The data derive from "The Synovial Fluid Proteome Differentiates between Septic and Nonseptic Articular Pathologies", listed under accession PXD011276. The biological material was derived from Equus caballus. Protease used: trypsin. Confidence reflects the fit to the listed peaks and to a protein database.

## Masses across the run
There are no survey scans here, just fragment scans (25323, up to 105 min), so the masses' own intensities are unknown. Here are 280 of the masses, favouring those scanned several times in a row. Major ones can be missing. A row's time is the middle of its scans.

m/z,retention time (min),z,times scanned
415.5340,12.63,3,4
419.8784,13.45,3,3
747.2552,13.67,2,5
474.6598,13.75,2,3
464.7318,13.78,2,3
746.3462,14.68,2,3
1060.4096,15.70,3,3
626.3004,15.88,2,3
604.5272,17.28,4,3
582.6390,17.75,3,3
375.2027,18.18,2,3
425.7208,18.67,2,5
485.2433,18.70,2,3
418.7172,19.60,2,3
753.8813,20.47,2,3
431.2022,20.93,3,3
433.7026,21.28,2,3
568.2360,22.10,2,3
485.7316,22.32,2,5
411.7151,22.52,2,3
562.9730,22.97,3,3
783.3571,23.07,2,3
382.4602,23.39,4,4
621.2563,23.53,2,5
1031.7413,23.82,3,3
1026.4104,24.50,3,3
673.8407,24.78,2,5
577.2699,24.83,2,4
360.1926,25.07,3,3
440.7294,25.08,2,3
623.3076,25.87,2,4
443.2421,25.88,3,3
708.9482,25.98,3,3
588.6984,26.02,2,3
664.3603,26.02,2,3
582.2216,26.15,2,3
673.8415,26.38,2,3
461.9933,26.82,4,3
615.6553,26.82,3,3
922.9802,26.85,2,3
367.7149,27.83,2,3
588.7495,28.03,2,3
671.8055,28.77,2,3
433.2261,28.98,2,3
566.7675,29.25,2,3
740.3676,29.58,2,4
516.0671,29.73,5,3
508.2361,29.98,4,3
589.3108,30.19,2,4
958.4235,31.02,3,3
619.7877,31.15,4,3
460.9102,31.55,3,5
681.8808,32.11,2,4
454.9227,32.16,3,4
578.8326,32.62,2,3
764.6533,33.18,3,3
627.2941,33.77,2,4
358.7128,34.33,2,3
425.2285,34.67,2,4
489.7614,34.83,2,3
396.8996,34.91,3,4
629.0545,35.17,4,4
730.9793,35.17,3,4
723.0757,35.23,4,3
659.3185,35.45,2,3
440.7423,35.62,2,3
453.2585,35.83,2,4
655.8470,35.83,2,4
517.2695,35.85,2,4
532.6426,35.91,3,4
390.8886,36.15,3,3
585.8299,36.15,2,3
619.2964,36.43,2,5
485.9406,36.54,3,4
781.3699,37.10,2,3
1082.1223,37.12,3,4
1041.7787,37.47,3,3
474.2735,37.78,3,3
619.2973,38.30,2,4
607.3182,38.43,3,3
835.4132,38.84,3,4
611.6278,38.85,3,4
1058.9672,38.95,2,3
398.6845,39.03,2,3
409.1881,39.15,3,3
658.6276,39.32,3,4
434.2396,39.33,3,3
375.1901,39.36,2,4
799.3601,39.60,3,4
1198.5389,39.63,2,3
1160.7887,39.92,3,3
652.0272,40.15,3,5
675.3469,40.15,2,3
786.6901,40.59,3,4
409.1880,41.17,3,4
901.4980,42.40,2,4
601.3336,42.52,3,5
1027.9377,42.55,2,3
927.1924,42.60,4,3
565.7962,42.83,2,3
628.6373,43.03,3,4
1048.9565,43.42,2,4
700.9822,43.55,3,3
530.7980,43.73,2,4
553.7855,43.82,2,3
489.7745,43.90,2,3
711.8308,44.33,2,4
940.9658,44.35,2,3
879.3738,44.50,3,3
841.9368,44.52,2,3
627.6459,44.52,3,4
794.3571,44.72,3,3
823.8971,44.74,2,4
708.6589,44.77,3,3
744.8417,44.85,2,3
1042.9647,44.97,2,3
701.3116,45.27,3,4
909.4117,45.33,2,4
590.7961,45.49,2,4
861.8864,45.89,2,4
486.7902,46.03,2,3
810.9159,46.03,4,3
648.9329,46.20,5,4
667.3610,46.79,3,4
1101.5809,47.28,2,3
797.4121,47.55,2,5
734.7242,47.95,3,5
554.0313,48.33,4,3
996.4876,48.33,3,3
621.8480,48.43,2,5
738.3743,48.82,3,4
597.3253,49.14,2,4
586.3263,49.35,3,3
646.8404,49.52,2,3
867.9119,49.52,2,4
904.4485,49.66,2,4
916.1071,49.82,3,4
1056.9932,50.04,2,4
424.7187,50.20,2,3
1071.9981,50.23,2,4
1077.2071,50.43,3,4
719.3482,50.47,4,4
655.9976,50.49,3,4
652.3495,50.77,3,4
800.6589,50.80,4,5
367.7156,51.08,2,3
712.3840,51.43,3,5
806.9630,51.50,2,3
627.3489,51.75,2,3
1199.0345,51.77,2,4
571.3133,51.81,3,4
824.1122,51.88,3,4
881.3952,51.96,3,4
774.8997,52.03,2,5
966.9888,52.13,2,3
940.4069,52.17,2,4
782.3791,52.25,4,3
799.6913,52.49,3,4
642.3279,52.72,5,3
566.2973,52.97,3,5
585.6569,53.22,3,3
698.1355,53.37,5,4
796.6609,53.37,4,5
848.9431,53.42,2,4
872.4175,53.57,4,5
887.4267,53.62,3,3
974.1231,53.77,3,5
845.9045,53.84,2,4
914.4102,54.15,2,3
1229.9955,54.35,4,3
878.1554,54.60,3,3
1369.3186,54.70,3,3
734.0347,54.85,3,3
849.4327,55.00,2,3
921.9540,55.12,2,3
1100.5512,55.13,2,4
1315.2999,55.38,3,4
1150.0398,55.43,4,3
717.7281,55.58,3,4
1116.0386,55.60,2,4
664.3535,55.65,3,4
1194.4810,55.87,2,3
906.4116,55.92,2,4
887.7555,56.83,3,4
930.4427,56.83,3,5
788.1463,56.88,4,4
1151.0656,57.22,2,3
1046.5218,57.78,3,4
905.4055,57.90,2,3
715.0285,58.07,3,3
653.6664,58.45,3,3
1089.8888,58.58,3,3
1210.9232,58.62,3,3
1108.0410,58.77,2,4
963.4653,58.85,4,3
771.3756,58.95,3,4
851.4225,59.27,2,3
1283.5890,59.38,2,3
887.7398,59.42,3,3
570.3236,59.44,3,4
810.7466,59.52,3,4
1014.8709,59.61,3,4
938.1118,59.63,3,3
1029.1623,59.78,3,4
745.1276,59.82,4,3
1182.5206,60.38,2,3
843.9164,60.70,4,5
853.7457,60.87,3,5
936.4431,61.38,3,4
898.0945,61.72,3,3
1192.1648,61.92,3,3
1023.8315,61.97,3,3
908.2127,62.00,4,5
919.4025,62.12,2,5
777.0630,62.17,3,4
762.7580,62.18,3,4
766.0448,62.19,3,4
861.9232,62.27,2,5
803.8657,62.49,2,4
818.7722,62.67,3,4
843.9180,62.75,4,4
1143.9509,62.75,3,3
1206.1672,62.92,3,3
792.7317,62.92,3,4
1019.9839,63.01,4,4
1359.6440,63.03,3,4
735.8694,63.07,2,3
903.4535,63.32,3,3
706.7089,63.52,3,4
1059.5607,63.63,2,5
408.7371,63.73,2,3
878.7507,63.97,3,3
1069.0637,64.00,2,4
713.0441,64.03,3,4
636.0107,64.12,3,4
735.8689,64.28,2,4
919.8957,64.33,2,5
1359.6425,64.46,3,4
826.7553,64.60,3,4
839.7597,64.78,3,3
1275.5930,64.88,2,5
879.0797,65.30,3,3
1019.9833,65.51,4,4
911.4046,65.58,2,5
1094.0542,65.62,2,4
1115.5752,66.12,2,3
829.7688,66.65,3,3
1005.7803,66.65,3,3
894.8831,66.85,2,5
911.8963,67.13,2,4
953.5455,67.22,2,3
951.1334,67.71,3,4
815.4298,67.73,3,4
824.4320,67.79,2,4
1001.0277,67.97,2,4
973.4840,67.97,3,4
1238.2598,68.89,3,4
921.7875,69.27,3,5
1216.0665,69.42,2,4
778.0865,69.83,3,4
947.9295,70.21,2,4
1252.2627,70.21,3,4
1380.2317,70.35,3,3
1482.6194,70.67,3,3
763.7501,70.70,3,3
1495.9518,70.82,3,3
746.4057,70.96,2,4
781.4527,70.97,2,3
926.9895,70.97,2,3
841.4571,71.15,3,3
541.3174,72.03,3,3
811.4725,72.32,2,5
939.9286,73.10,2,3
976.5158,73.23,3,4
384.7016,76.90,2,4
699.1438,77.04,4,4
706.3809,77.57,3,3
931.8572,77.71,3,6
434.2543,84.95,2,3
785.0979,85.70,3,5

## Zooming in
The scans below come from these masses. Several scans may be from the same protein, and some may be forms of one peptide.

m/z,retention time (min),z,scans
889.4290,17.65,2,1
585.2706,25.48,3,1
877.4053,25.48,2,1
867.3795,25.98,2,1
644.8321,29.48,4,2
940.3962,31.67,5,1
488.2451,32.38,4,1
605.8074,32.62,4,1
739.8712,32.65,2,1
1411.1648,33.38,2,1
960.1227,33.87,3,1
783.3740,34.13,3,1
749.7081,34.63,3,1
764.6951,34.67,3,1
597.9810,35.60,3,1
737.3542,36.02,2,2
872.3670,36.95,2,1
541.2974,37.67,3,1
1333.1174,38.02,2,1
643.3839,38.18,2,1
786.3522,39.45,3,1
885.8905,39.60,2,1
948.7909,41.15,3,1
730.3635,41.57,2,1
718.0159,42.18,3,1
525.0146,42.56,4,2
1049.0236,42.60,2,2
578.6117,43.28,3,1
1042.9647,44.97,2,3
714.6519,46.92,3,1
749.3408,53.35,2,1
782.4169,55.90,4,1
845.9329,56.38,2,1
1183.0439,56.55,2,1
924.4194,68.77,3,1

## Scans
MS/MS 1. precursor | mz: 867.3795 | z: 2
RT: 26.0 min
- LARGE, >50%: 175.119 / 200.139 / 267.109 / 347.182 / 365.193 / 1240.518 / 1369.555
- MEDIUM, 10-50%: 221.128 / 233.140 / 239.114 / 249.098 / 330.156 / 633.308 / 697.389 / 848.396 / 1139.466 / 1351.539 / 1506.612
Candidate sequences:
1. NIHETC(+57.02)MSQTGWNR | 99%
Peak identities:
- y_1, 175.119
- a_2, 200.139
- internal HE-CO, 239.114
- internal HE-H2O, 249.098
- internal HE, 267.109
- b_3-H2O, 347.182
- b_3, 365.193
- y_5, 633.308
- y_7, 848.396
- y_9, 1139.466
- y_10, 1240.518
- y_11-H2O, 1351.539
- y_11, 1369.555
- y_12, 1506.612

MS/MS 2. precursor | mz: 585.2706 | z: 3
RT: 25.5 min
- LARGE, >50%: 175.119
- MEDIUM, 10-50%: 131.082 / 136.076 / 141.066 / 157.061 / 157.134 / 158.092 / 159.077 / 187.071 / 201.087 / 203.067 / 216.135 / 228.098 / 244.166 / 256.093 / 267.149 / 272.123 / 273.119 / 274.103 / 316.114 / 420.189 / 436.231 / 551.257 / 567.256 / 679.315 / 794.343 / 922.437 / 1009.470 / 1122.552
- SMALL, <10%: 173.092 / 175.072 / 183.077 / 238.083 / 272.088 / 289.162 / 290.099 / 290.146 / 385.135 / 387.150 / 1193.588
Candidate sequences:
1. ASSDAEALSKDQDFNR | 99%
Peak identities:
- a_2, 131.082
- b_2-H2O, 141.066
- internal SS-H2O, 157.061
- y_1-NH3, 158.092
- b_2, 159.077
- internal AE-CO, 173.092
- internal SS, 175.072
- y_1, 175.119
- internal AE-H2O, 183.077
- internal DA, 187.071
- internal AE, 201.087
- internal SD, 203.067
- internal SK, 216.135
- b_3-H2O, 228.098
- internal SDA-H2O, 256.093
- internal SSD-H2O, 272.088
- internal AEA, 272.123
- internal SDA, 274.103
- y_2, 289.162
- internal SSD, 290.099
- internal DAE, 316.114
- internal DAEA, 387.150
- y_3, 436.231
- y_4, 551.257
- y_5, 679.315
- y_6, 794.343
- y_7, 922.437
- y_8, 1009.470
- y_9, 1122.552
- y_10, 1193.588

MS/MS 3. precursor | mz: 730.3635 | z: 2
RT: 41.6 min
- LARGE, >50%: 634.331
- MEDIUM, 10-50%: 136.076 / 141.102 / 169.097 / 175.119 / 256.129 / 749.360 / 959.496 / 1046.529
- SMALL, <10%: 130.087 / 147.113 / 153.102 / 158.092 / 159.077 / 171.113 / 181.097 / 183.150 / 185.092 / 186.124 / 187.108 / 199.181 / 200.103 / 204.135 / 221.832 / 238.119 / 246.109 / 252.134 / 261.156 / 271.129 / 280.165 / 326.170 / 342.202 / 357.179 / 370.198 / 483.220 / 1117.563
Candidate sequences:
1. SGTPASPIDPFQSR | 99%
Peak identities:
- internal PA-CO, 141.102
- y_1-NH3, 158.092
- internal GT, 159.077
- internal PA, 169.097
- y_1, 175.119
- internal SP, 185.092
- internal GTP-H2O, 238.119
- b_3, 246.109
- internal GTP, 256.129
- internal PID, 326.170
- internal TPAS, 357.179
- b_6-H2O, 483.220
- y_5, 634.331
- y_6, 749.360
- y_8, 959.496
- y_9, 1046.529
- y_10, 1117.563

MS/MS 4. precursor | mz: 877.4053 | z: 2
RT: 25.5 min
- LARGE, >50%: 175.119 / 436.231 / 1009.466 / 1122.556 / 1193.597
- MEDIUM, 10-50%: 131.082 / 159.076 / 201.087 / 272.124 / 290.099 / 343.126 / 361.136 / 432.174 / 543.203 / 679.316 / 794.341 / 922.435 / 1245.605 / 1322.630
Same neutral mass as scan 2, in a different charge state and at about the same time. The peaks in common include scan 2's y_1, y_3, y_5, y_6, y_7, y_8, y_9 and y_10.
Candidate sequences:
1. ASSDAEALSKDQDFNR | 99%
Peak identities:
- a_2, 131.082
- b_2, 159.076
- y_1, 175.119
- internal AE, 201.087
- internal AEA, 272.124
- internal SSD, 290.099
- b_4-H2O, 343.126
- b_4, 361.136
- b_5, 432.174
- y_3, 436.231
- b_6-H2O, 543.203
- y_5, 679.316
- y_6, 794.341
- y_7, 922.435
- y_8, 1009.466
- y_9, 1122.556
- y_10, 1193.597
- y_11, 1322.630

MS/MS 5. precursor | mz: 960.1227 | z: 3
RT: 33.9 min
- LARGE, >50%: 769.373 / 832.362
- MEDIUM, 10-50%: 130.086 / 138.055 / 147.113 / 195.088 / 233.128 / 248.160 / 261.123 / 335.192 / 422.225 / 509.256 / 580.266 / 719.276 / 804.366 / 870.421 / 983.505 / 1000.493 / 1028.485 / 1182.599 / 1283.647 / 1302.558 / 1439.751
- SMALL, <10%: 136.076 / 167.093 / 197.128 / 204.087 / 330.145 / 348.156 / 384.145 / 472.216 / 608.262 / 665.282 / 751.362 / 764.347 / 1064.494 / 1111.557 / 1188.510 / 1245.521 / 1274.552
Candidate sequences:
1. (+57.02)-REEC(+57.02)SIPVC(+57.02)GGHGVTAQLTPYSSSTK | 70%
Peak identities:
- y_1-NH3, 130.086
- imm. Y, 136.076
- y_1, 147.113
- internal GH-CO, 167.093
- internal GH, 195.088
- internal PV, 197.128
- internal PY-CO, 233.128
- y_2, 248.160
- internal PY, 261.123
- internal PYS-H2O, 330.145
- y_3, 335.192
- internal PYS, 348.156
- y_4, 422.225
- b_3, 472.216
- y_5, 509.256
- internal PVC(+57.02)GGH, 608.262
- b_5, 719.276
- y_7-H2O, 751.362
- y_7, 769.373
- a_6, 804.366
- b_6, 832.362
- y_8, 870.421
- y_9, 983.505
- a_8, 1000.493
- b_8, 1028.485
- y_10, 1111.557
- y_11, 1182.599
- b_9, 1188.510
- y_12, 1283.647
- b_11, 1302.558
- y_14, 1439.751

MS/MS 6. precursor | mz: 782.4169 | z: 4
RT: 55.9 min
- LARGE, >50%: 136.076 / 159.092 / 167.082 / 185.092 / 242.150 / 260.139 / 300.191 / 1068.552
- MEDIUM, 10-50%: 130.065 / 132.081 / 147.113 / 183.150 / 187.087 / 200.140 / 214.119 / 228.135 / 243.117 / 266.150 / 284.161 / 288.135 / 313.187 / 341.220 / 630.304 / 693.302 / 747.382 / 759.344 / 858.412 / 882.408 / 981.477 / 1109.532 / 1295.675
Candidate sequences:
1. TWTGHIGEVQPSVLQVVNLPIVEHSVC(+57.02)K | 90%
Peak identities:
- y_1, 147.113
- imm. W, 159.092
- internal PS-H2O, 167.082
- internal PS, 185.092
- internal VQ-CO, 200.140
- internal VN, 214.119
- internal VQ, 228.135
- internal LQ, 242.150
- a_2, 260.139
- internal PSV-H2O, 266.150
- internal PSV, 284.161
- b_2, 288.135
- internal SVL, 300.191
- internal VVN, 313.187
- internal VLQ, 341.220
- y_5, 630.304
- y_6, 759.344
- y_7, 858.412
- b_8, 882.408
- b_9, 981.477
- y_9, 1068.552
- b_10, 1109.532
- y_11, 1295.675

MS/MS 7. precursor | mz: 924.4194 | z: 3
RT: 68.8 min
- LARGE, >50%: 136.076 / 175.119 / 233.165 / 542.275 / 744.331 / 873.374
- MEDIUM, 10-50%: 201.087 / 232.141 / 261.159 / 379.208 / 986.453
Candidate sequences:
1. FIDNTLYFVAENDENLESDYFGR | 90%
Peak identities:
- imm. Y, 136.076
- y_1, 175.119
- internal AE, 201.087
- y_2, 232.141
- a_2, 233.165
- b_2, 261.159
- y_3, 379.208
- y_4, 542.275
- y_6, 744.331
- y_7, 873.374
- y_8, 986.453

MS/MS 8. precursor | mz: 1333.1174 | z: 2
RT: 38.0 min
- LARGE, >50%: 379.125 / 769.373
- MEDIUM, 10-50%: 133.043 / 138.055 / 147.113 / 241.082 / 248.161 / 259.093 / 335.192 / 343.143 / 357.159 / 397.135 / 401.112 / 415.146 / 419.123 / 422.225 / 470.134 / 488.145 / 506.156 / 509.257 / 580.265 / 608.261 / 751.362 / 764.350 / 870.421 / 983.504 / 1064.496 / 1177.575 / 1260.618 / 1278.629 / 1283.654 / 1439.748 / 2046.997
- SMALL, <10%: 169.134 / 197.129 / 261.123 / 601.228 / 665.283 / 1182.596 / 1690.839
Candidate sequences:
1. EEC(+57.02)SIPVC(+57.02)GGHGVTAQLTPYSSSTK | 99%
Peak identities:
- imm. C(cam), 133.043
- y_1, 147.113
- internal PV-CO, 169.134
- internal PV, 197.129
- b_2-H2O, 241.082
- y_2, 248.161
- b_2, 259.093
- internal PY, 261.123
- y_3, 335.192
- internal PVC(+57.02), 357.159
- b_3-H2O, 401.112
- b_3, 419.123
- y_4, 422.225
- b_4-H2O, 488.145
- b_4, 506.156
- y_5, 509.257
- b_5-H2O, 601.228
- internal PVC(+57.02)GGH, 608.261
- y_7-H2O, 751.362
- y_7, 769.373
- y_8, 870.421
- y_9, 983.504
- y_11, 1182.596
- y_12, 1283.654
- y_14, 1439.748
- y_17, 1690.839
- y_20, 2046.997

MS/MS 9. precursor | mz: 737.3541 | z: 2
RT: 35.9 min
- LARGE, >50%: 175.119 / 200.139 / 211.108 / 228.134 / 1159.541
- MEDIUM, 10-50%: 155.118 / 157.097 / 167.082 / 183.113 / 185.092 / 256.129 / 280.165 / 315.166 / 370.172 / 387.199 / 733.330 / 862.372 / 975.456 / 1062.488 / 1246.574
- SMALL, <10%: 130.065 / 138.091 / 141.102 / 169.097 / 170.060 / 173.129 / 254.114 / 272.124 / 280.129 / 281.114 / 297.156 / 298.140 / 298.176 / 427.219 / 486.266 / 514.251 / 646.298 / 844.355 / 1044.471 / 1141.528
Candidate sequences:
1. NLSPSLESC(+57.02)VPDR | 99%
Peak identities:
- internal SP-CO, 157.097
- internal SP-H2O, 167.082
- y_1, 175.119
- internal SP, 185.092
- a_2, 200.139
- b_2-NH3, 211.108
- b_2, 228.134
- internal SPS-H2O, 254.114
- internal SPS, 272.124
- internal LSP-H2O, 280.165
- b_3-H2O, 297.156
- b_3-NH3, 298.140
- internal LSP, 298.176
- b_3, 315.166
- y_3-NH3, 370.172
- y_3, 387.199
- internal PSLE, 427.219
- y_4, 486.266
- internal PSLES, 514.251
- y_5, 646.298
- y_6, 733.330
- y_7-H2O, 844.355
- y_7, 862.372
- y_8, 975.456
- y_9-H2O, 1044.471
- y_9, 1062.488
- y_10-H2O, 1141.528
- y_10, 1159.541
- y_11, 1246.574

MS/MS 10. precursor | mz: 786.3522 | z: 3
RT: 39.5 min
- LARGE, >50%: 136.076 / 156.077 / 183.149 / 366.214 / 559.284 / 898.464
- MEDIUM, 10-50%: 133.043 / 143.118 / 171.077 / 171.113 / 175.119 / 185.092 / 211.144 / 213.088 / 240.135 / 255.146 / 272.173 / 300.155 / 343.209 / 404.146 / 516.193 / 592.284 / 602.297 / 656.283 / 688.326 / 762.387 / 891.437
Candidate sequences:
1. LGAEDAGSQDPDSTDPLESEAPR | 90%
Peak identities:
- a_2, 143.118
- b_2, 171.113
- y_1, 175.119
- internal PL-CO, 183.149
- internal DP-CO, 185.092
- internal PL, 211.144
- internal DP, 213.088
- y_2-NH3, 255.146
- y_2, 272.173
- y_3, 343.209
- internal PDSTD, 516.193
- y_5, 559.284
- y_11-H2O++, 592.284
- y_6, 688.326
- y_8, 898.464

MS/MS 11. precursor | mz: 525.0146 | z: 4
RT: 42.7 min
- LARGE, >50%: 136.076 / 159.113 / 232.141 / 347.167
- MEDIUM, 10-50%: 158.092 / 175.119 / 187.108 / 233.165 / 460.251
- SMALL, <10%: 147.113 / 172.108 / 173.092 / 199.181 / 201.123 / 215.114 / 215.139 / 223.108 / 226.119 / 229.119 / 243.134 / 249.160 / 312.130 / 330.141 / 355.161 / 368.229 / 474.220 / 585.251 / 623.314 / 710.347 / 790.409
Candidate sequences:
1. SVEDKTEKELLDSYIDGR | 90%
Peak identities:
- imm. Y, 136.076
- y_1-NH3, 158.092
- a_2, 159.113
- y_1, 175.119
- b_2, 187.108
- internal VE-CO, 201.123
- y_2-NH3, 215.114
- internal EL-CO, 215.139
- internal VE, 229.119
- y_2, 232.141
- internal EL, 243.134
- y_3-NH3, 330.141
- y_3, 347.167
- y_4, 460.251
- internal EDKT, 474.220
- y_5, 623.314
- y_6, 710.347

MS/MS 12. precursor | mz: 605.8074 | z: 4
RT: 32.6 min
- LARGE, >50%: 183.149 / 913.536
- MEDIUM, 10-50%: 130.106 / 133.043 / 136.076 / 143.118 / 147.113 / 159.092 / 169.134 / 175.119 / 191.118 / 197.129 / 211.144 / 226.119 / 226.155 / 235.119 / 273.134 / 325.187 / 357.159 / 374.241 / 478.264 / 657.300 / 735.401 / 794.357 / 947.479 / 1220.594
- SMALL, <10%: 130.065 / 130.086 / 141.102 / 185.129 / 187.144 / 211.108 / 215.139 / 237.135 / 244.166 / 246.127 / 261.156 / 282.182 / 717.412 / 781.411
Candidate sequences:
1. PIAFSDHVHPVC(+57.02)LPDKETTTR | 90%
Peak identities:
- imm. C(cam), 133.043
- y_1, 175.119
- a_2, 183.149
- b_2, 211.144
- b_3, 282.182
- internal PVC(+57.02), 357.159
- y_4, 478.264
- y_6, 735.401
- y_8, 947.479
- y_10, 1220.594

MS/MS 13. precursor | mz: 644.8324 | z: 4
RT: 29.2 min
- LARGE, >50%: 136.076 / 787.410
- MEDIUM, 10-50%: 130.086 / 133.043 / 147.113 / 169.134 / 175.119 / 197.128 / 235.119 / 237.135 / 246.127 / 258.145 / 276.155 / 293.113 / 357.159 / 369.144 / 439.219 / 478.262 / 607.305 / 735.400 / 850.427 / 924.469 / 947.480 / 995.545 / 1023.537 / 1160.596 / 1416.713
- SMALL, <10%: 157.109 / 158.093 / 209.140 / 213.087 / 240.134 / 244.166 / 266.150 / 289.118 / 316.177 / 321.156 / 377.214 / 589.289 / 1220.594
Compared with scan 12, this peptide measures about 156.10 Da heavier. Recurring here: scan 12's y_1, y_4, y_6, y_8 and y_10.
Candidate sequences:
1. RPIAFSDHVHPVC(+57.02)LPDKETTTR | 99%
Peak identities:
- imm. C(cam), 133.043
- y_1-H2O, 157.109
- y_1-NH3, 158.093
- internal PV-CO, 169.134
- y_1, 175.119
- internal PV, 197.128
- internal PD, 213.087
- internal HP, 235.119
- b_2-NH3, 237.135
- internal KE-H2O, 240.134
- internal KE, 258.145
- internal PVC(+57.02), 357.159
- y_3, 377.214
- y_4, 478.262
- y_5-H2O, 589.289
- y_5, 607.305
- y_6, 735.400
- b_7, 787.410
- y_7, 850.427
- b_8, 924.469
- y_8, 947.480
- a_9, 995.545
- b_9, 1023.537
- b_10, 1160.596
- y_10, 1220.594
- y_12, 1416.713

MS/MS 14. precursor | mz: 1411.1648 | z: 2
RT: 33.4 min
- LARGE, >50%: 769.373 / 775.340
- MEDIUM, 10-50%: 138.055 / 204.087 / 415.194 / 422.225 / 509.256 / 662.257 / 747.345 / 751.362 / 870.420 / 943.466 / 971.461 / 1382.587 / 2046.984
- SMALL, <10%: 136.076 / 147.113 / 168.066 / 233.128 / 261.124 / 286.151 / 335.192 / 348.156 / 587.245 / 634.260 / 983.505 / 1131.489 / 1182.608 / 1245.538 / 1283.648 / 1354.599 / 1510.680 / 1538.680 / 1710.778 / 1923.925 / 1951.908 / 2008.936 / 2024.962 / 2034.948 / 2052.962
Compared with scan 8, the neutral mass is about 156.09 Da heavier. Recurring here: scan 8's y_4, y_5, y_7, y_8, y_9, y_11, y_12 and y_20. Shifted by that mass: that scan's b_2 to 415.194 (b_3 here), b_4 to 662.257 (b_5 here).
Candidate sequences:
1. REEC(+57.02)SIPVC(+57.02)GGHGVTAQLTPYSSSTK | 99%
Peak identities:
- imm. Y, 136.076
- y_1, 147.113
- internal PY-CO, 233.128
- internal PY, 261.124
- b_2, 286.151
- y_3, 335.192
- internal PYS, 348.156
- b_3, 415.194
- y_4, 422.225
- y_5, 509.256
- a_5, 634.260
- b_5, 662.257
- a_6, 747.345
- y_7-H2O, 751.362
- y_7, 769.373
- b_6, 775.340
- y_8, 870.420
- a_8, 943.466
- b_8, 971.461
- y_9, 983.505
- b_9, 1131.489
- y_11, 1182.608
- b_11, 1245.538
- y_12, 1283.648
- a_12, 1354.599
- b_12, 1382.587
- a_14, 1510.680
- b_14, 1538.680
- b_16, 1710.778
- a_18, 1923.925
- b_18, 1951.908
- a_19, 2024.962
- b_19-H2O, 2034.948
- y_20, 2046.984
- b_19, 2052.962

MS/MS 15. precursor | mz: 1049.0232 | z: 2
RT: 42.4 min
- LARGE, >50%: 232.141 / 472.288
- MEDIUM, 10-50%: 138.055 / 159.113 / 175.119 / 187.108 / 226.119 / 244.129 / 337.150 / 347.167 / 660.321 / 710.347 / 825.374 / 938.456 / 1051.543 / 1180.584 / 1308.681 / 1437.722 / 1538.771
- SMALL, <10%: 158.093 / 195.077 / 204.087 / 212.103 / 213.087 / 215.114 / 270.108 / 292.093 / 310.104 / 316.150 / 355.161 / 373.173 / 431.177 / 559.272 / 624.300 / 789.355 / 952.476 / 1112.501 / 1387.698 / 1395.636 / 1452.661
The same neutral mass as scan 11, at another charge and at about the same time. Shared peaks include that scan's b_2, y_1, y_2, y_3 and y_6.
Candidate sequences:
1. SVEDKTEKELLDSYIDGR | 99%
Peak identities:
- y_1-NH3, 158.093
- a_2, 159.113
- y_1, 175.119
- b_2, 187.108
- y_2-NH3, 215.114
- y_2, 232.141
- internal DK, 244.129
- b_3, 316.150
- y_3, 347.167
- internal EDK-H2O, 355.161
- internal EDK, 373.173
- b_4, 431.177
- b_5, 559.272
- b_6, 660.321
- y_6, 710.347
- b_7, 789.355
- y_7, 825.374
- y_8, 938.456
- y_9, 1051.543
- y_10, 1180.584
- y_11, 1308.681
- b_12, 1387.698
- y_12, 1437.722
- y_13, 1538.771
Probable second peptide in the scan: NPDGSSSGPWC(+57.02)YTTDPTVR (2+, m/z 1048.95): b_2 212.103, y_4 472.288, y_8 952.476, y_9 1112.501, y_11 1395.636, y_12 1452.661

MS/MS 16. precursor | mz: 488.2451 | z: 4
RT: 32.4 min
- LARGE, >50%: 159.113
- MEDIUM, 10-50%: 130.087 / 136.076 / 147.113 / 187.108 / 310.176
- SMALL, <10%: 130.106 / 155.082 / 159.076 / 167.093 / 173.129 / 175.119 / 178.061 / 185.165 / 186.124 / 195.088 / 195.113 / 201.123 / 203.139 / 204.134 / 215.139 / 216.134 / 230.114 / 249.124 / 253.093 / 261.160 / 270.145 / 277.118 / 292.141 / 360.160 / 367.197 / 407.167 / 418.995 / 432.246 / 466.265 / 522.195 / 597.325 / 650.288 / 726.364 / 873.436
Candidate sequences:
1. SVPGHDDKIQFESSLYK | 90%
Peak identities:
- y_1-NH3, 130.087
- imm. Y, 136.076
- y_1, 147.113
- internal PG, 155.082
- a_2, 159.113
- internal GH-CO, 167.093
- internal SL-CO, 173.129
- b_2, 187.108
- internal GH, 195.088
- internal SL, 201.123
- internal FE-CO, 249.124
- internal HD, 253.093
- internal FE, 277.118
- internal PGH, 292.141
- y_2, 310.176
- internal PGHD, 407.167
- internal PGHDD, 522.195
- y_5, 597.325
- internal PGHDDK, 650.288
- y_6, 726.364
- y_7, 873.436

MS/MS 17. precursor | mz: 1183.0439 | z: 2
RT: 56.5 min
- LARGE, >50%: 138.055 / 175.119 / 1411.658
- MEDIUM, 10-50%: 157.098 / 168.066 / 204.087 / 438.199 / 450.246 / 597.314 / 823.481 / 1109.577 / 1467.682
Candidate sequences:
1. EMSPPENINDEGNDIIFFQR | 90%
Peak identities:
- y_1, 175.119
- internal PPEN, 438.199
- y_3, 450.246
- y_4, 597.314
- y_6, 823.481
- y_9, 1109.577
- y_12, 1467.682

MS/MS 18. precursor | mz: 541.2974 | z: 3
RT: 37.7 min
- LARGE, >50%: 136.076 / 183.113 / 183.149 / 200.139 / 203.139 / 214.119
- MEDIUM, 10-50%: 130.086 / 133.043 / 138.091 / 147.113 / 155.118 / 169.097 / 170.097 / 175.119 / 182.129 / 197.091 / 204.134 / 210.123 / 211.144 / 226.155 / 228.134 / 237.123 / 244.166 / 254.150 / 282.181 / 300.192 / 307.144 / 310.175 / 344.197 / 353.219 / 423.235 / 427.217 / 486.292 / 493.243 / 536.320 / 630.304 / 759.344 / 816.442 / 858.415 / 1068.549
Against scan 6, this peptide measures about 1504.77 Da lighter. Recurring here: that scan's y_1, y_5, y_6, y_7 and y_9.
Candidate sequences:
1. QVVNLPIVEHSVC(+57.02)K | 99%
Peak identities:
- y_1-NH3, 130.086
- imm. C(cam), 133.043
- y_1, 147.113
- a_2, 200.139
- b_2-H2O, 210.123
- b_2, 228.134
- y_2, 307.144
- b_3-NH3, 310.175
- b_4-H2O, 423.235
- y_4, 493.243
- b_5-H2O, 536.320
- y_5, 630.304
- y_6, 759.344
- y_7, 858.415
- y_9, 1068.549

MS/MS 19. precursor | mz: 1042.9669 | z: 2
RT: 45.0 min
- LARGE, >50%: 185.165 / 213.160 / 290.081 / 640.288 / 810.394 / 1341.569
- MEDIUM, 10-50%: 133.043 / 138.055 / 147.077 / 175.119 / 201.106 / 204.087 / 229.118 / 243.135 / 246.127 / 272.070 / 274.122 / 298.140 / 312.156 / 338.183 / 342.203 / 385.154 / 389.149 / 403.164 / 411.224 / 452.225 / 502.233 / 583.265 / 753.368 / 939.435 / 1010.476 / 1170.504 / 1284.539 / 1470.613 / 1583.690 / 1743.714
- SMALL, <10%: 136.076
Candidate sequences:
1. LVEC(+57.02)LEGNC(+57.02)AEGLGMNYR | 99%
Peak identities:
- imm. C(cam), 133.043
- imm. Y, 136.076
- y_1, 175.119
- a_2, 185.165
- b_2, 213.160
- internal VE, 229.118
- internal LE, 243.135
- internal C(+57.02)L-CO, 246.127
- internal EC(+57.02)-H2O, 272.070
- internal C(+57.02)L, 274.122
- internal EC(+57.02), 290.081
- y_2, 338.183
- b_3, 342.203
- internal EC(+57.02)L-H2O, 385.154
- internal VEC(+57.02), 389.149
- internal EC(+57.02)L, 403.164
- y_3, 452.225
- b_4, 502.233
- y_4, 583.265
- y_5, 640.288
- y_6, 753.368
- y_7, 810.394
- y_8, 939.435
- y_9, 1010.476
- y_10, 1170.504
- y_11, 1284.539
- y_12, 1341.569
- y_13, 1470.613
- y_14, 1583.690
- y_15, 1743.714

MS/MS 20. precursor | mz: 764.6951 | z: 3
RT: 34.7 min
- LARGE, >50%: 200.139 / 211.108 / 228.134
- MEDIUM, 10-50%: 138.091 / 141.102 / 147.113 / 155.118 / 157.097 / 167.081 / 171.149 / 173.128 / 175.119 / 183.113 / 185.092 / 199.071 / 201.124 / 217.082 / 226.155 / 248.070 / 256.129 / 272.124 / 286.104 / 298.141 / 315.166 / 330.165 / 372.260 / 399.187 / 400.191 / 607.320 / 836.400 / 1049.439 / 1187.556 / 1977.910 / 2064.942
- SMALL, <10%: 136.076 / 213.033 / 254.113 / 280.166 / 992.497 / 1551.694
Candidate sequences: no reliable match

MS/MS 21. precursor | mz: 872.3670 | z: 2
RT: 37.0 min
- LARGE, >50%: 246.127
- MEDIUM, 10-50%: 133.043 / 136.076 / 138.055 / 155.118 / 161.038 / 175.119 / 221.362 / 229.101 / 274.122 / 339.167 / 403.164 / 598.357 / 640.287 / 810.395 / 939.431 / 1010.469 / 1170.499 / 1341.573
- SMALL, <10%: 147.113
Relative to scan 19, the neutral mass is about 341.20 Da lighter. The peaks in common include that scan's y_1, y_5, y_7, y_8, y_9, y_10 and y_12.
Candidate sequences:
1. C(+57.02)LEGNC(+57.02)AEGLGMNYR | 99%
Peak identities:
- a_1, 133.043
- imm. Y, 136.076
- y_1, 175.119
- a_2, 246.127
- b_2, 274.122
- b_3, 403.164
- y_5, 640.287
- y_7, 810.395
- y_8, 939.431
- y_9, 1010.469
- y_10, 1170.499
- y_12, 1341.573

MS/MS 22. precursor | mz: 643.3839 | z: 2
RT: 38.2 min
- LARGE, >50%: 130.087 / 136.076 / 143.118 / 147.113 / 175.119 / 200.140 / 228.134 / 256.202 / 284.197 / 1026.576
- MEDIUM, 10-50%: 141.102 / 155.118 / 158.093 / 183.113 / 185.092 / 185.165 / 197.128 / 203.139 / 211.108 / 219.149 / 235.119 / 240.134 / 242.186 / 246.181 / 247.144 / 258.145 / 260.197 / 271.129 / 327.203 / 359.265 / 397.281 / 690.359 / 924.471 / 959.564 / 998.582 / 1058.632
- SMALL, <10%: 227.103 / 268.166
Candidate sequences:
1. NLVFRPVAELK | 90%
Peak identities:
- y_1-NH3, 130.087
- y_1, 147.113
- a_2, 200.140
- b_2-NH3, 211.108
- b_2, 228.134
- y_2-H2O, 242.186
- y_2, 260.197
- internal PVA, 268.166
- b_3, 327.203
- y_8, 959.564
- a_9, 998.582
- b_9, 1026.576
- y_9, 1058.632

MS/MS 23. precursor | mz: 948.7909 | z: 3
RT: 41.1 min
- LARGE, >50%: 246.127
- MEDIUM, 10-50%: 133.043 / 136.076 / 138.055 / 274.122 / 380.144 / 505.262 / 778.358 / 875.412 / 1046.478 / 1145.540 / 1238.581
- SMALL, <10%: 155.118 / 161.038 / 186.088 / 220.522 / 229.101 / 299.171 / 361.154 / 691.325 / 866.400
Candidate sequences:
1. C(+57.02)ISEVQADHVVLGQYVGNPSGEGEATK | 90%
Peak identities:
- a_1, 133.043
- imm. Y, 136.076
- internal GQ, 186.088
- a_2, 246.127
- b_2, 274.122
- internal VQA, 299.171
- b_3, 361.154
- y_5, 505.262
- y_7, 691.325
- y_8, 778.358
- y_9, 875.412
- y_11, 1046.478
- y_12, 1145.540
- b_11, 1238.581

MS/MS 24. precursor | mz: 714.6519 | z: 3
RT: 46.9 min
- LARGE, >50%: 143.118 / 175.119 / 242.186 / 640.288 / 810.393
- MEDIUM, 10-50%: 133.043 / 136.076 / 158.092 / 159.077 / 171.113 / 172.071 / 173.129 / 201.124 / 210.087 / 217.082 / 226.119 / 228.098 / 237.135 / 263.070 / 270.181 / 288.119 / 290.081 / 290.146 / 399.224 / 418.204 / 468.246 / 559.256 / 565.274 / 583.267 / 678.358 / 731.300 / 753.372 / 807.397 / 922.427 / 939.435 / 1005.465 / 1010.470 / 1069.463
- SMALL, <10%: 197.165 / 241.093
Compared with scan 19, this peptide measures about 57.01 Da heavier. The peaks in common include scan 19's y_1, y_4, y_5, y_6, y_7, y_8 and y_9. Moved by the same mass: scan 19's b_2 to 270.181, b_3 to 399.224, b_4 to 559.256.
Candidate sequences:
1. (+57.02)-LVEC(+57.02)LEGNC(+57.02)AEGLGMNYR | 85%
Peak identities:
- imm. C(cam), 133.043
- imm. Y, 136.076
- a_1, 143.118
- y_1-NH3, 158.092
- b_1, 171.113
- internal GN, 172.071
- y_1, 175.119
- a_2, 242.186
- b_2, 270.181
- internal EC(+57.02), 290.081
- b_3, 399.224
- b_4, 559.256
- y_4, 583.267
- y_5, 640.288
- y_6, 753.372
- y_7, 810.393
- y_8, 939.435
- y_9, 1010.470

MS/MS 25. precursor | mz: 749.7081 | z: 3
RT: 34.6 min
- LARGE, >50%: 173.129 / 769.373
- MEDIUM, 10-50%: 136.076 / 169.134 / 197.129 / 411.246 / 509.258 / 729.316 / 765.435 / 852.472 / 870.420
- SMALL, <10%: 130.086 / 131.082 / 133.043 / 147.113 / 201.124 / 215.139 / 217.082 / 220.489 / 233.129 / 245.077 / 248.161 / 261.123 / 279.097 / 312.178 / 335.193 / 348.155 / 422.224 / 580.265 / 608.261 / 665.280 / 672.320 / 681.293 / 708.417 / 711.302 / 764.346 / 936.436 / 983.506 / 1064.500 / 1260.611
Compared with scan 8, this peptide measures about 418.12 Da lighter. Shared peaks include scan 8's y_1, y_2, y_3, y_4, y_5, y_7, y_8 and y_9.
Candidate sequences:
1. SIPVC(+57.02)GGHGVTAQLTPYSSSTK | 90%
Peak identities:
- y_1-NH3, 130.086
- imm. C(cam), 133.043
- imm. Y, 136.076
- y_1, 147.113
- internal PV-CO, 169.134
- a_2, 173.129
- internal PV, 197.129
- b_2, 201.124
- internal LT, 215.139
- internal PY-CO, 233.129
- y_2, 248.161
- internal PY, 261.123
- y_3, 335.193
- internal PYS, 348.155
- y_4, 422.224
- y_5, 509.258
- internal PVC(+57.02)GGH, 608.261
- y_6, 672.320
- y_7, 769.373
- y_8, 870.420
- y_9, 983.506

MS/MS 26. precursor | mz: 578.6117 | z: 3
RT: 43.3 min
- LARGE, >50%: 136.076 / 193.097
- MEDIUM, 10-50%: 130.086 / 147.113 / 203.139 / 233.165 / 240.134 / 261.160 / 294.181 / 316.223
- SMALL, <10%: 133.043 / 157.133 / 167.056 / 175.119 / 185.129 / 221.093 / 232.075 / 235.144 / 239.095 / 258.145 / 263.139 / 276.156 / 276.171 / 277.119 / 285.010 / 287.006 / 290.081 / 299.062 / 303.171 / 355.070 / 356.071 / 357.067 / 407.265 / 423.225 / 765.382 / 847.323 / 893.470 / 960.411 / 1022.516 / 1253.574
Candidate sequences:
1. GYFLAC(+57.02)EKENDLFK | 99%
Peak identities:
- y_1-NH3, 130.086
- imm. C(cam), 133.043
- imm. Y, 136.076
- y_1, 147.113
- internal LA-CO, 157.133
- internal LA, 185.129
- a_2, 193.097
- b_2, 221.093
- internal AC(+57.02), 232.075
- internal FL-CO, 233.165
- internal EK-H2O, 240.134
- internal EK, 258.145
- internal FL, 261.160
- y_2-H2O, 276.171
- internal C(+57.02)E, 290.081
- y_2, 294.181
- y_3, 407.265
- y_6, 765.382
- y_7, 893.470
- y_8, 1022.516
- y_10, 1253.574

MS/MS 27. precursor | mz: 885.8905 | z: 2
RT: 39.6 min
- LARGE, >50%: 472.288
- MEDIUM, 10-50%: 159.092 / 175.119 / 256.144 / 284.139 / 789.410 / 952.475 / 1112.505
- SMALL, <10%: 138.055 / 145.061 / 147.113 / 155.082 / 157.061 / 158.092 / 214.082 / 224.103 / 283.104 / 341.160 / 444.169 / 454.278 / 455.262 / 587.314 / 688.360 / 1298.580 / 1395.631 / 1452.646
Candidate sequences:
1. GSSSGPWC(+57.02)YTTDPTVR | 99%
Peak identities:
- b_2, 145.061
- internal GP, 155.082
- y_1-NH3, 158.092
- imm. W, 159.092
- y_1, 175.119
- b_3-H2O, 214.082
- internal PW-CO, 256.144
- internal PW, 284.139
- internal GPW, 341.160
- internal PWC(+57.02), 444.169
- y_4-H2O, 454.278
- y_4-NH3, 455.262
- y_4, 472.288
- y_5, 587.314
- y_6, 688.360
- y_7, 789.410
- y_8, 952.475
- y_9, 1112.505
- y_10, 1298.580
- y_11, 1395.631
- y_12, 1452.646

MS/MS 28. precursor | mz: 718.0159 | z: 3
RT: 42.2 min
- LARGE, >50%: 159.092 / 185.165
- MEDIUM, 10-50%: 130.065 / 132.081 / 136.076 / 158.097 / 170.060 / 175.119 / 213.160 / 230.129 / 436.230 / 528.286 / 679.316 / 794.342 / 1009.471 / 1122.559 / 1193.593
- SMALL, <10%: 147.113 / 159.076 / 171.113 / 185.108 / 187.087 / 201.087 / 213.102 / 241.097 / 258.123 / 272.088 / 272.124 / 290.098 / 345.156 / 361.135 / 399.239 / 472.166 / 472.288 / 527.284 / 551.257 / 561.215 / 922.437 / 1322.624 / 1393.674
Relative to scan 4, this peptide measures about 398.23 Da heavier. Shared peaks include scan 4's y_3, y_5, y_6, y_7, y_8, y_9, y_10 and y_11.
Candidate sequences:
1. LVWASSDAEALSKDQDFNR | 99%
Peak identities:
- internal AS, 159.076
- imm. W, 159.092
- y_1, 175.119
- a_2, 185.165
- internal AE, 201.087
- b_2, 213.160
- internal WA-CO, 230.129
- internal WA, 258.123
- internal SSD-H2O, 272.088
- internal AEA, 272.124
- internal SSD, 290.098
- internal WAS, 345.156
- internal ASSD, 361.135
- b_3, 399.239
- y_3, 436.230
- y_4, 551.257
- y_5, 679.316
- y_6, 794.342
- y_7, 922.437
- y_8, 1009.471
- y_9, 1122.559
- y_10, 1193.593
- y_11, 1322.624
- y_12, 1393.674

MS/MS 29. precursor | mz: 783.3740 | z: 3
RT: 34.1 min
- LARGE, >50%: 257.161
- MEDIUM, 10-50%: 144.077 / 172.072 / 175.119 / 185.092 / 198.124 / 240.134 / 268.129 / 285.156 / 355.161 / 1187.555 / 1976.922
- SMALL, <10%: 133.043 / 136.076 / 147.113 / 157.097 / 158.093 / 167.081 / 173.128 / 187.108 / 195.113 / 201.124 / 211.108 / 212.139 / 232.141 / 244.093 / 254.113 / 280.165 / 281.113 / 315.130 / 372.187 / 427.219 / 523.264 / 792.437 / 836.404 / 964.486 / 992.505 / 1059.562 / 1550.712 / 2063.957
Candidate sequences:
1. (+57.02)-NLSPSLESC(+57.02)VPDRGQQYQGR | 35%
Peak identities:
- imm. C(cam), 133.043
- imm. Y, 136.076
- a_1, 144.077
- internal SP-CO, 157.097
- y_1-NH3, 158.093
- internal SP-H2O, 167.081
- b_1, 172.072
- internal LS-CO, 173.128
- y_1, 175.119
- internal SP, 185.092
- internal LS, 201.124
- y_2, 232.141
- a_2, 257.161
- b_2-NH3, 268.129
- b_2, 285.156
- b_3-NH3, 355.161
- b_3, 372.187
- internal PSLE, 427.219
- y_4, 523.264
- y_7, 836.404
- y_8, 992.505
- y_10-NH3, 1187.555
- y_13, 1550.712
- y_17, 1976.922
- y_18, 2063.957

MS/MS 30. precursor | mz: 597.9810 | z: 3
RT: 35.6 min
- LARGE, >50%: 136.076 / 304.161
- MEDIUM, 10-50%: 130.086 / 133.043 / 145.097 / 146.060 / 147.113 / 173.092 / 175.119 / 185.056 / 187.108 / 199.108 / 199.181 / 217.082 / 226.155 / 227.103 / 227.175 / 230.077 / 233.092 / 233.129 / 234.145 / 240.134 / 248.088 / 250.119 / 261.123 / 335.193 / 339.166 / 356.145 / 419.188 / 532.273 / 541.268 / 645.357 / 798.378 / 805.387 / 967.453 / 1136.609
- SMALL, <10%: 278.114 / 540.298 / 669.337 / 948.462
Candidate sequences:
1. ATPEEKPKLEEFFAR | 90%
Peak identities:
- a_2, 145.097
- b_2, 173.092
- y_1, 175.119
- y_4, 540.298
- y_5, 669.337
- y_6, 798.378
- y_9, 1136.609

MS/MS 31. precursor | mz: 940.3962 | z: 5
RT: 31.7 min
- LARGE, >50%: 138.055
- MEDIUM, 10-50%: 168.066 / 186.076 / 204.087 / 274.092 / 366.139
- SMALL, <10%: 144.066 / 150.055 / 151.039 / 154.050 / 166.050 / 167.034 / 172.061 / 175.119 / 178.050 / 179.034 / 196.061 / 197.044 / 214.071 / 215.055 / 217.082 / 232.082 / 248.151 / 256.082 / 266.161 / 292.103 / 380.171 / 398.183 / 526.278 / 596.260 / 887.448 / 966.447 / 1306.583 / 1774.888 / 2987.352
Candidate sequences: none found

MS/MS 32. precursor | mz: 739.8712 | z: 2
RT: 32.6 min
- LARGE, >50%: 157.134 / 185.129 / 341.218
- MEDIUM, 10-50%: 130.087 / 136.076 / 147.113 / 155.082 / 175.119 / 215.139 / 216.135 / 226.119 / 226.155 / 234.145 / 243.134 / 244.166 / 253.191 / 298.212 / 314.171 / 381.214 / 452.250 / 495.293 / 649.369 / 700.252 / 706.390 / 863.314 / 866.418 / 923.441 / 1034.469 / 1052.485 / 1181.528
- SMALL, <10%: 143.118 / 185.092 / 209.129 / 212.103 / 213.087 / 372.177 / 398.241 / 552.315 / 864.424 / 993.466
Candidate sequences:
1. LALEEGC(+57.02)GPGPGPPK | 99%
Peak identities:
- y_1-NH3, 130.087
- y_1, 147.113
- internal GP, 155.082
- a_2, 157.134
- b_2, 185.129
- internal GPG, 212.103
- internal LE-CO, 215.139
- y_2-H2O, 226.155
- internal LE, 243.134
- y_2, 244.166
- b_3, 298.212
- internal ALE, 314.171
- y_3, 341.218
- internal LEE, 372.177
- y_4-NH3, 381.214
- y_4, 398.241
- y_5, 495.293
- y_6, 552.315
- y_7, 649.369
- y_8, 706.390
- y_9, 866.418
- y_10, 923.441
- y_11-H2O, 1034.469
- y_11, 1052.485
- y_12, 1181.528

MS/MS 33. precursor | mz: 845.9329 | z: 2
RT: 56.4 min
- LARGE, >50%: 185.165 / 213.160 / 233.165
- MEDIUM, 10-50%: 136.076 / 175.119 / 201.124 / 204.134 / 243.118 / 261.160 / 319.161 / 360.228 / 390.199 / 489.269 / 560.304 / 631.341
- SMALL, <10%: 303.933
Candidate sequences:
1. VIFLEDDDIAAVADGK | 99%
Peak identities:
- a_2, 185.165
- y_2, 204.134
- b_2, 213.160
- internal IF-CO, 233.165
- internal IF, 261.160
- y_3, 319.161
- b_3, 360.228
- y_4, 390.199
- y_5, 489.269
- y_6, 560.304
- y_7, 631.341

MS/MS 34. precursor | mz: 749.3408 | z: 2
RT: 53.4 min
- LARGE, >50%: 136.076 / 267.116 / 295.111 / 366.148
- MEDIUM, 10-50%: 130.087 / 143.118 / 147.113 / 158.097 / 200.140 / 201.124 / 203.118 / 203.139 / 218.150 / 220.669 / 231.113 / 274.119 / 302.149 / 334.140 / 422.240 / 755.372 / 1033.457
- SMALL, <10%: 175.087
Candidate sequences:
1. M(+15.99)FAVYDGFEGFAK | 99%
Peak identities:
- y_1-NH3, 130.087
- imm. Y, 136.076
- y_1, 147.113
- y_2-H2O, 200.140
- y_2-NH3, 201.124
- y_2, 218.150
- b_2-CH4SO, 231.113
- a_2, 267.116
- b_2, 295.111
- b_3-CH4SO, 302.149
- internal GFE, 334.140
- b_3, 366.148
- y_4, 422.240
- y_7, 755.372
- y_9, 1033.457

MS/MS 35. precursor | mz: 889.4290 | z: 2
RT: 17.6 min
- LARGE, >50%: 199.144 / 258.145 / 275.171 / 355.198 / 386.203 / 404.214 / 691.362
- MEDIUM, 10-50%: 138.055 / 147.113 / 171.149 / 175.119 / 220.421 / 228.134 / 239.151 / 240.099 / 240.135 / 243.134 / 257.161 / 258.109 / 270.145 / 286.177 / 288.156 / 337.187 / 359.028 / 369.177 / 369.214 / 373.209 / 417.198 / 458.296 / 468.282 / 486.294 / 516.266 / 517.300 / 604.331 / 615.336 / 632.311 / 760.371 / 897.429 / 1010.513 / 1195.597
Candidate sequences:
1. LNSHMNALHQGSQANR | 90%
Peak identities:
- y_1, 175.119
- b_2, 228.134
- y_6, 632.311
- y_7, 760.371
- y_8, 897.429
- y_9, 1010.513
- y_11, 1195.597

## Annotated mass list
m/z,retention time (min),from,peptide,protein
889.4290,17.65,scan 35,LNSHMNALHQGSQANR,G6PD
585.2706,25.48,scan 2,ASSDAEALSKDQDFNR,Prothrombin (F7BFJ1)
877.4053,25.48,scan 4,ASSDAEALSKDQDFNR,Prothrombin (F7BFJ1)
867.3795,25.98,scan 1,NIHETC(+57.02)MSQTGWNR,G6PD
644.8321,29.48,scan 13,RPIAFSDHVHPVC(+57.02)LPDKETTTR,Prothrombin (F7BFJ1)
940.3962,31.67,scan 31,no label,-
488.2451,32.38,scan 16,SVPGHDDKIQFESSLYK,IL18
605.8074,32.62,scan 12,PIAFSDHVHPVC(+57.02)LPDKETTTR,Prothrombin (F7BFJ1)
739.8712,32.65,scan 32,LALEEGC(+57.02)GPGPGPPK,TRIM47
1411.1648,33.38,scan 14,REEC(+57.02)SIPVC(+57.02)GGHGVTAQLTPYSSSTK,Prothrombin (F7BFJ1)
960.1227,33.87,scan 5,(+57.02)-REEC(+57.02)SIPVC(+57.02)GGHGVTAQLTPYSSSTK (uncertain),"Prothrombin (F7BFJ1), if the peptide is right"
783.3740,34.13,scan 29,(+57.02)-NLSPSLESC(+57.02)VPDRGQQYQGR (only a guess),"Prothrombin (F7BFJ1), if the peptide is right"
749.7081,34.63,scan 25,SIPVC(+57.02)GGHGVTAQLTPYSSSTK,Prothrombin (F7BFJ1)
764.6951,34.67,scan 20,no label,-
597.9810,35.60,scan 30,ATPEEKPKLEEFFAR,G6PD
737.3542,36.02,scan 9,NLSPSLESC(+57.02)VPDR,Prothrombin (F7BFJ1)
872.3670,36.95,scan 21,C(+57.02)LEGNC(+57.02)AEGLGMNYR,Prothrombin (F7BFJ1)
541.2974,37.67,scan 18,QVVNLPIVEHSVC(+57.02)K,Prothrombin (F7BFJ1)
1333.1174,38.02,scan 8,EEC(+57.02)SIPVC(+57.02)GGHGVTAQLTPYSSSTK,Prothrombin (F7BFJ1)
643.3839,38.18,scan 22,NLVFRPVAELK,PFKP
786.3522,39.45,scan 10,LGAEDAGSQDPDSTDPLESEAPR,TRIM47
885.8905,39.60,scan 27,GSSSGPWC(+57.02)YTTDPTVR,Prothrombin (F7BFJ1)
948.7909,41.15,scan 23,C(+57.02)ISEVQADHVVLGQYVGNPSGEGEATK,G6PD
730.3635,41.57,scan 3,SGTPASPIDPFQSR,TRIM47
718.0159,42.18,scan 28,LVWASSDAEALSKDQDFNR,Prothrombin (F7BFJ1)
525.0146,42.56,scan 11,SVEDKTEKELLDSYIDGR,Prothrombin (F7BFJ1)
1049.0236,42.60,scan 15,SVEDKTEKELLDSYIDGR,Prothrombin (F7BFJ1)
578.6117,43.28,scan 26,GYFLAC(+57.02)EKENDLFK,IL18
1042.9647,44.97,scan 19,LVEC(+57.02)LEGNC(+57.02)AEGLGMNYR,Prothrombin (F7BFJ1)
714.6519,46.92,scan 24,(+57.02)-LVEC(+57.02)LEGNC(+57.02)AEGLGMNYR,Prothrombin (F7BFJ1)
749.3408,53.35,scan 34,M(+15.99)FAVYDGFEGFAK,PFKP
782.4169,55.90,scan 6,TWTGHIGEVQPSVLQVVNLPIVEHSVC(+57.02)K,Prothrombin (F7BFJ1)
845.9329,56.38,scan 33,VIFLEDDDIAAVADGK,GFPT2
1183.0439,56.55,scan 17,EMSPPENINDEGNDIIFFQR,IL18
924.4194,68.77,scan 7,FIDNTLYFVAENDENLESDYFGR,IL18

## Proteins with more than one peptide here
- Scans 1, 23, 30 and 35: 4 peptides of Glucose-6-phosphate 1-dehydrogenase (G6PD, F7DMG5). These scans cover residues 130-144, 161-176, 193-206 and 334-360 of its 555 residues.
- Scans 2, 4, 6, 8, 9, 11, 12, 13, 14, 15, 18, 19, 21, 24, 25, 27 and 28: 14 peptides of Prothrombin (F2, F7BFJ1). These scans cover residues 101-118, 163-217, 235-253, 346-363, 470-491 and 510-537 of its 622 residues. Scans 5 and 29 may belong here too.
- Scans 3, 10 and 32: 3 peptides of E3 ubiquitin-protein ligase TRIM47 (TRIM47, F6YJP4). These scans cover residues 337-351, 393-415 and 578-591 of its 633 residues.
- Scans 7, 16, 17 and 26: 4 peptides of Interleukin-18 (IL18, Q9XSQ7). These scans cover residues 18-40 and 121-171 of its 193 residues.
- Scans 22 and 34: 2 peptides of ATP-dependent 6-phosphofructokinase (PFKP, A0A3Q2H4G7). These scans cover residues 444-456 and 778-788 of its 842 residues.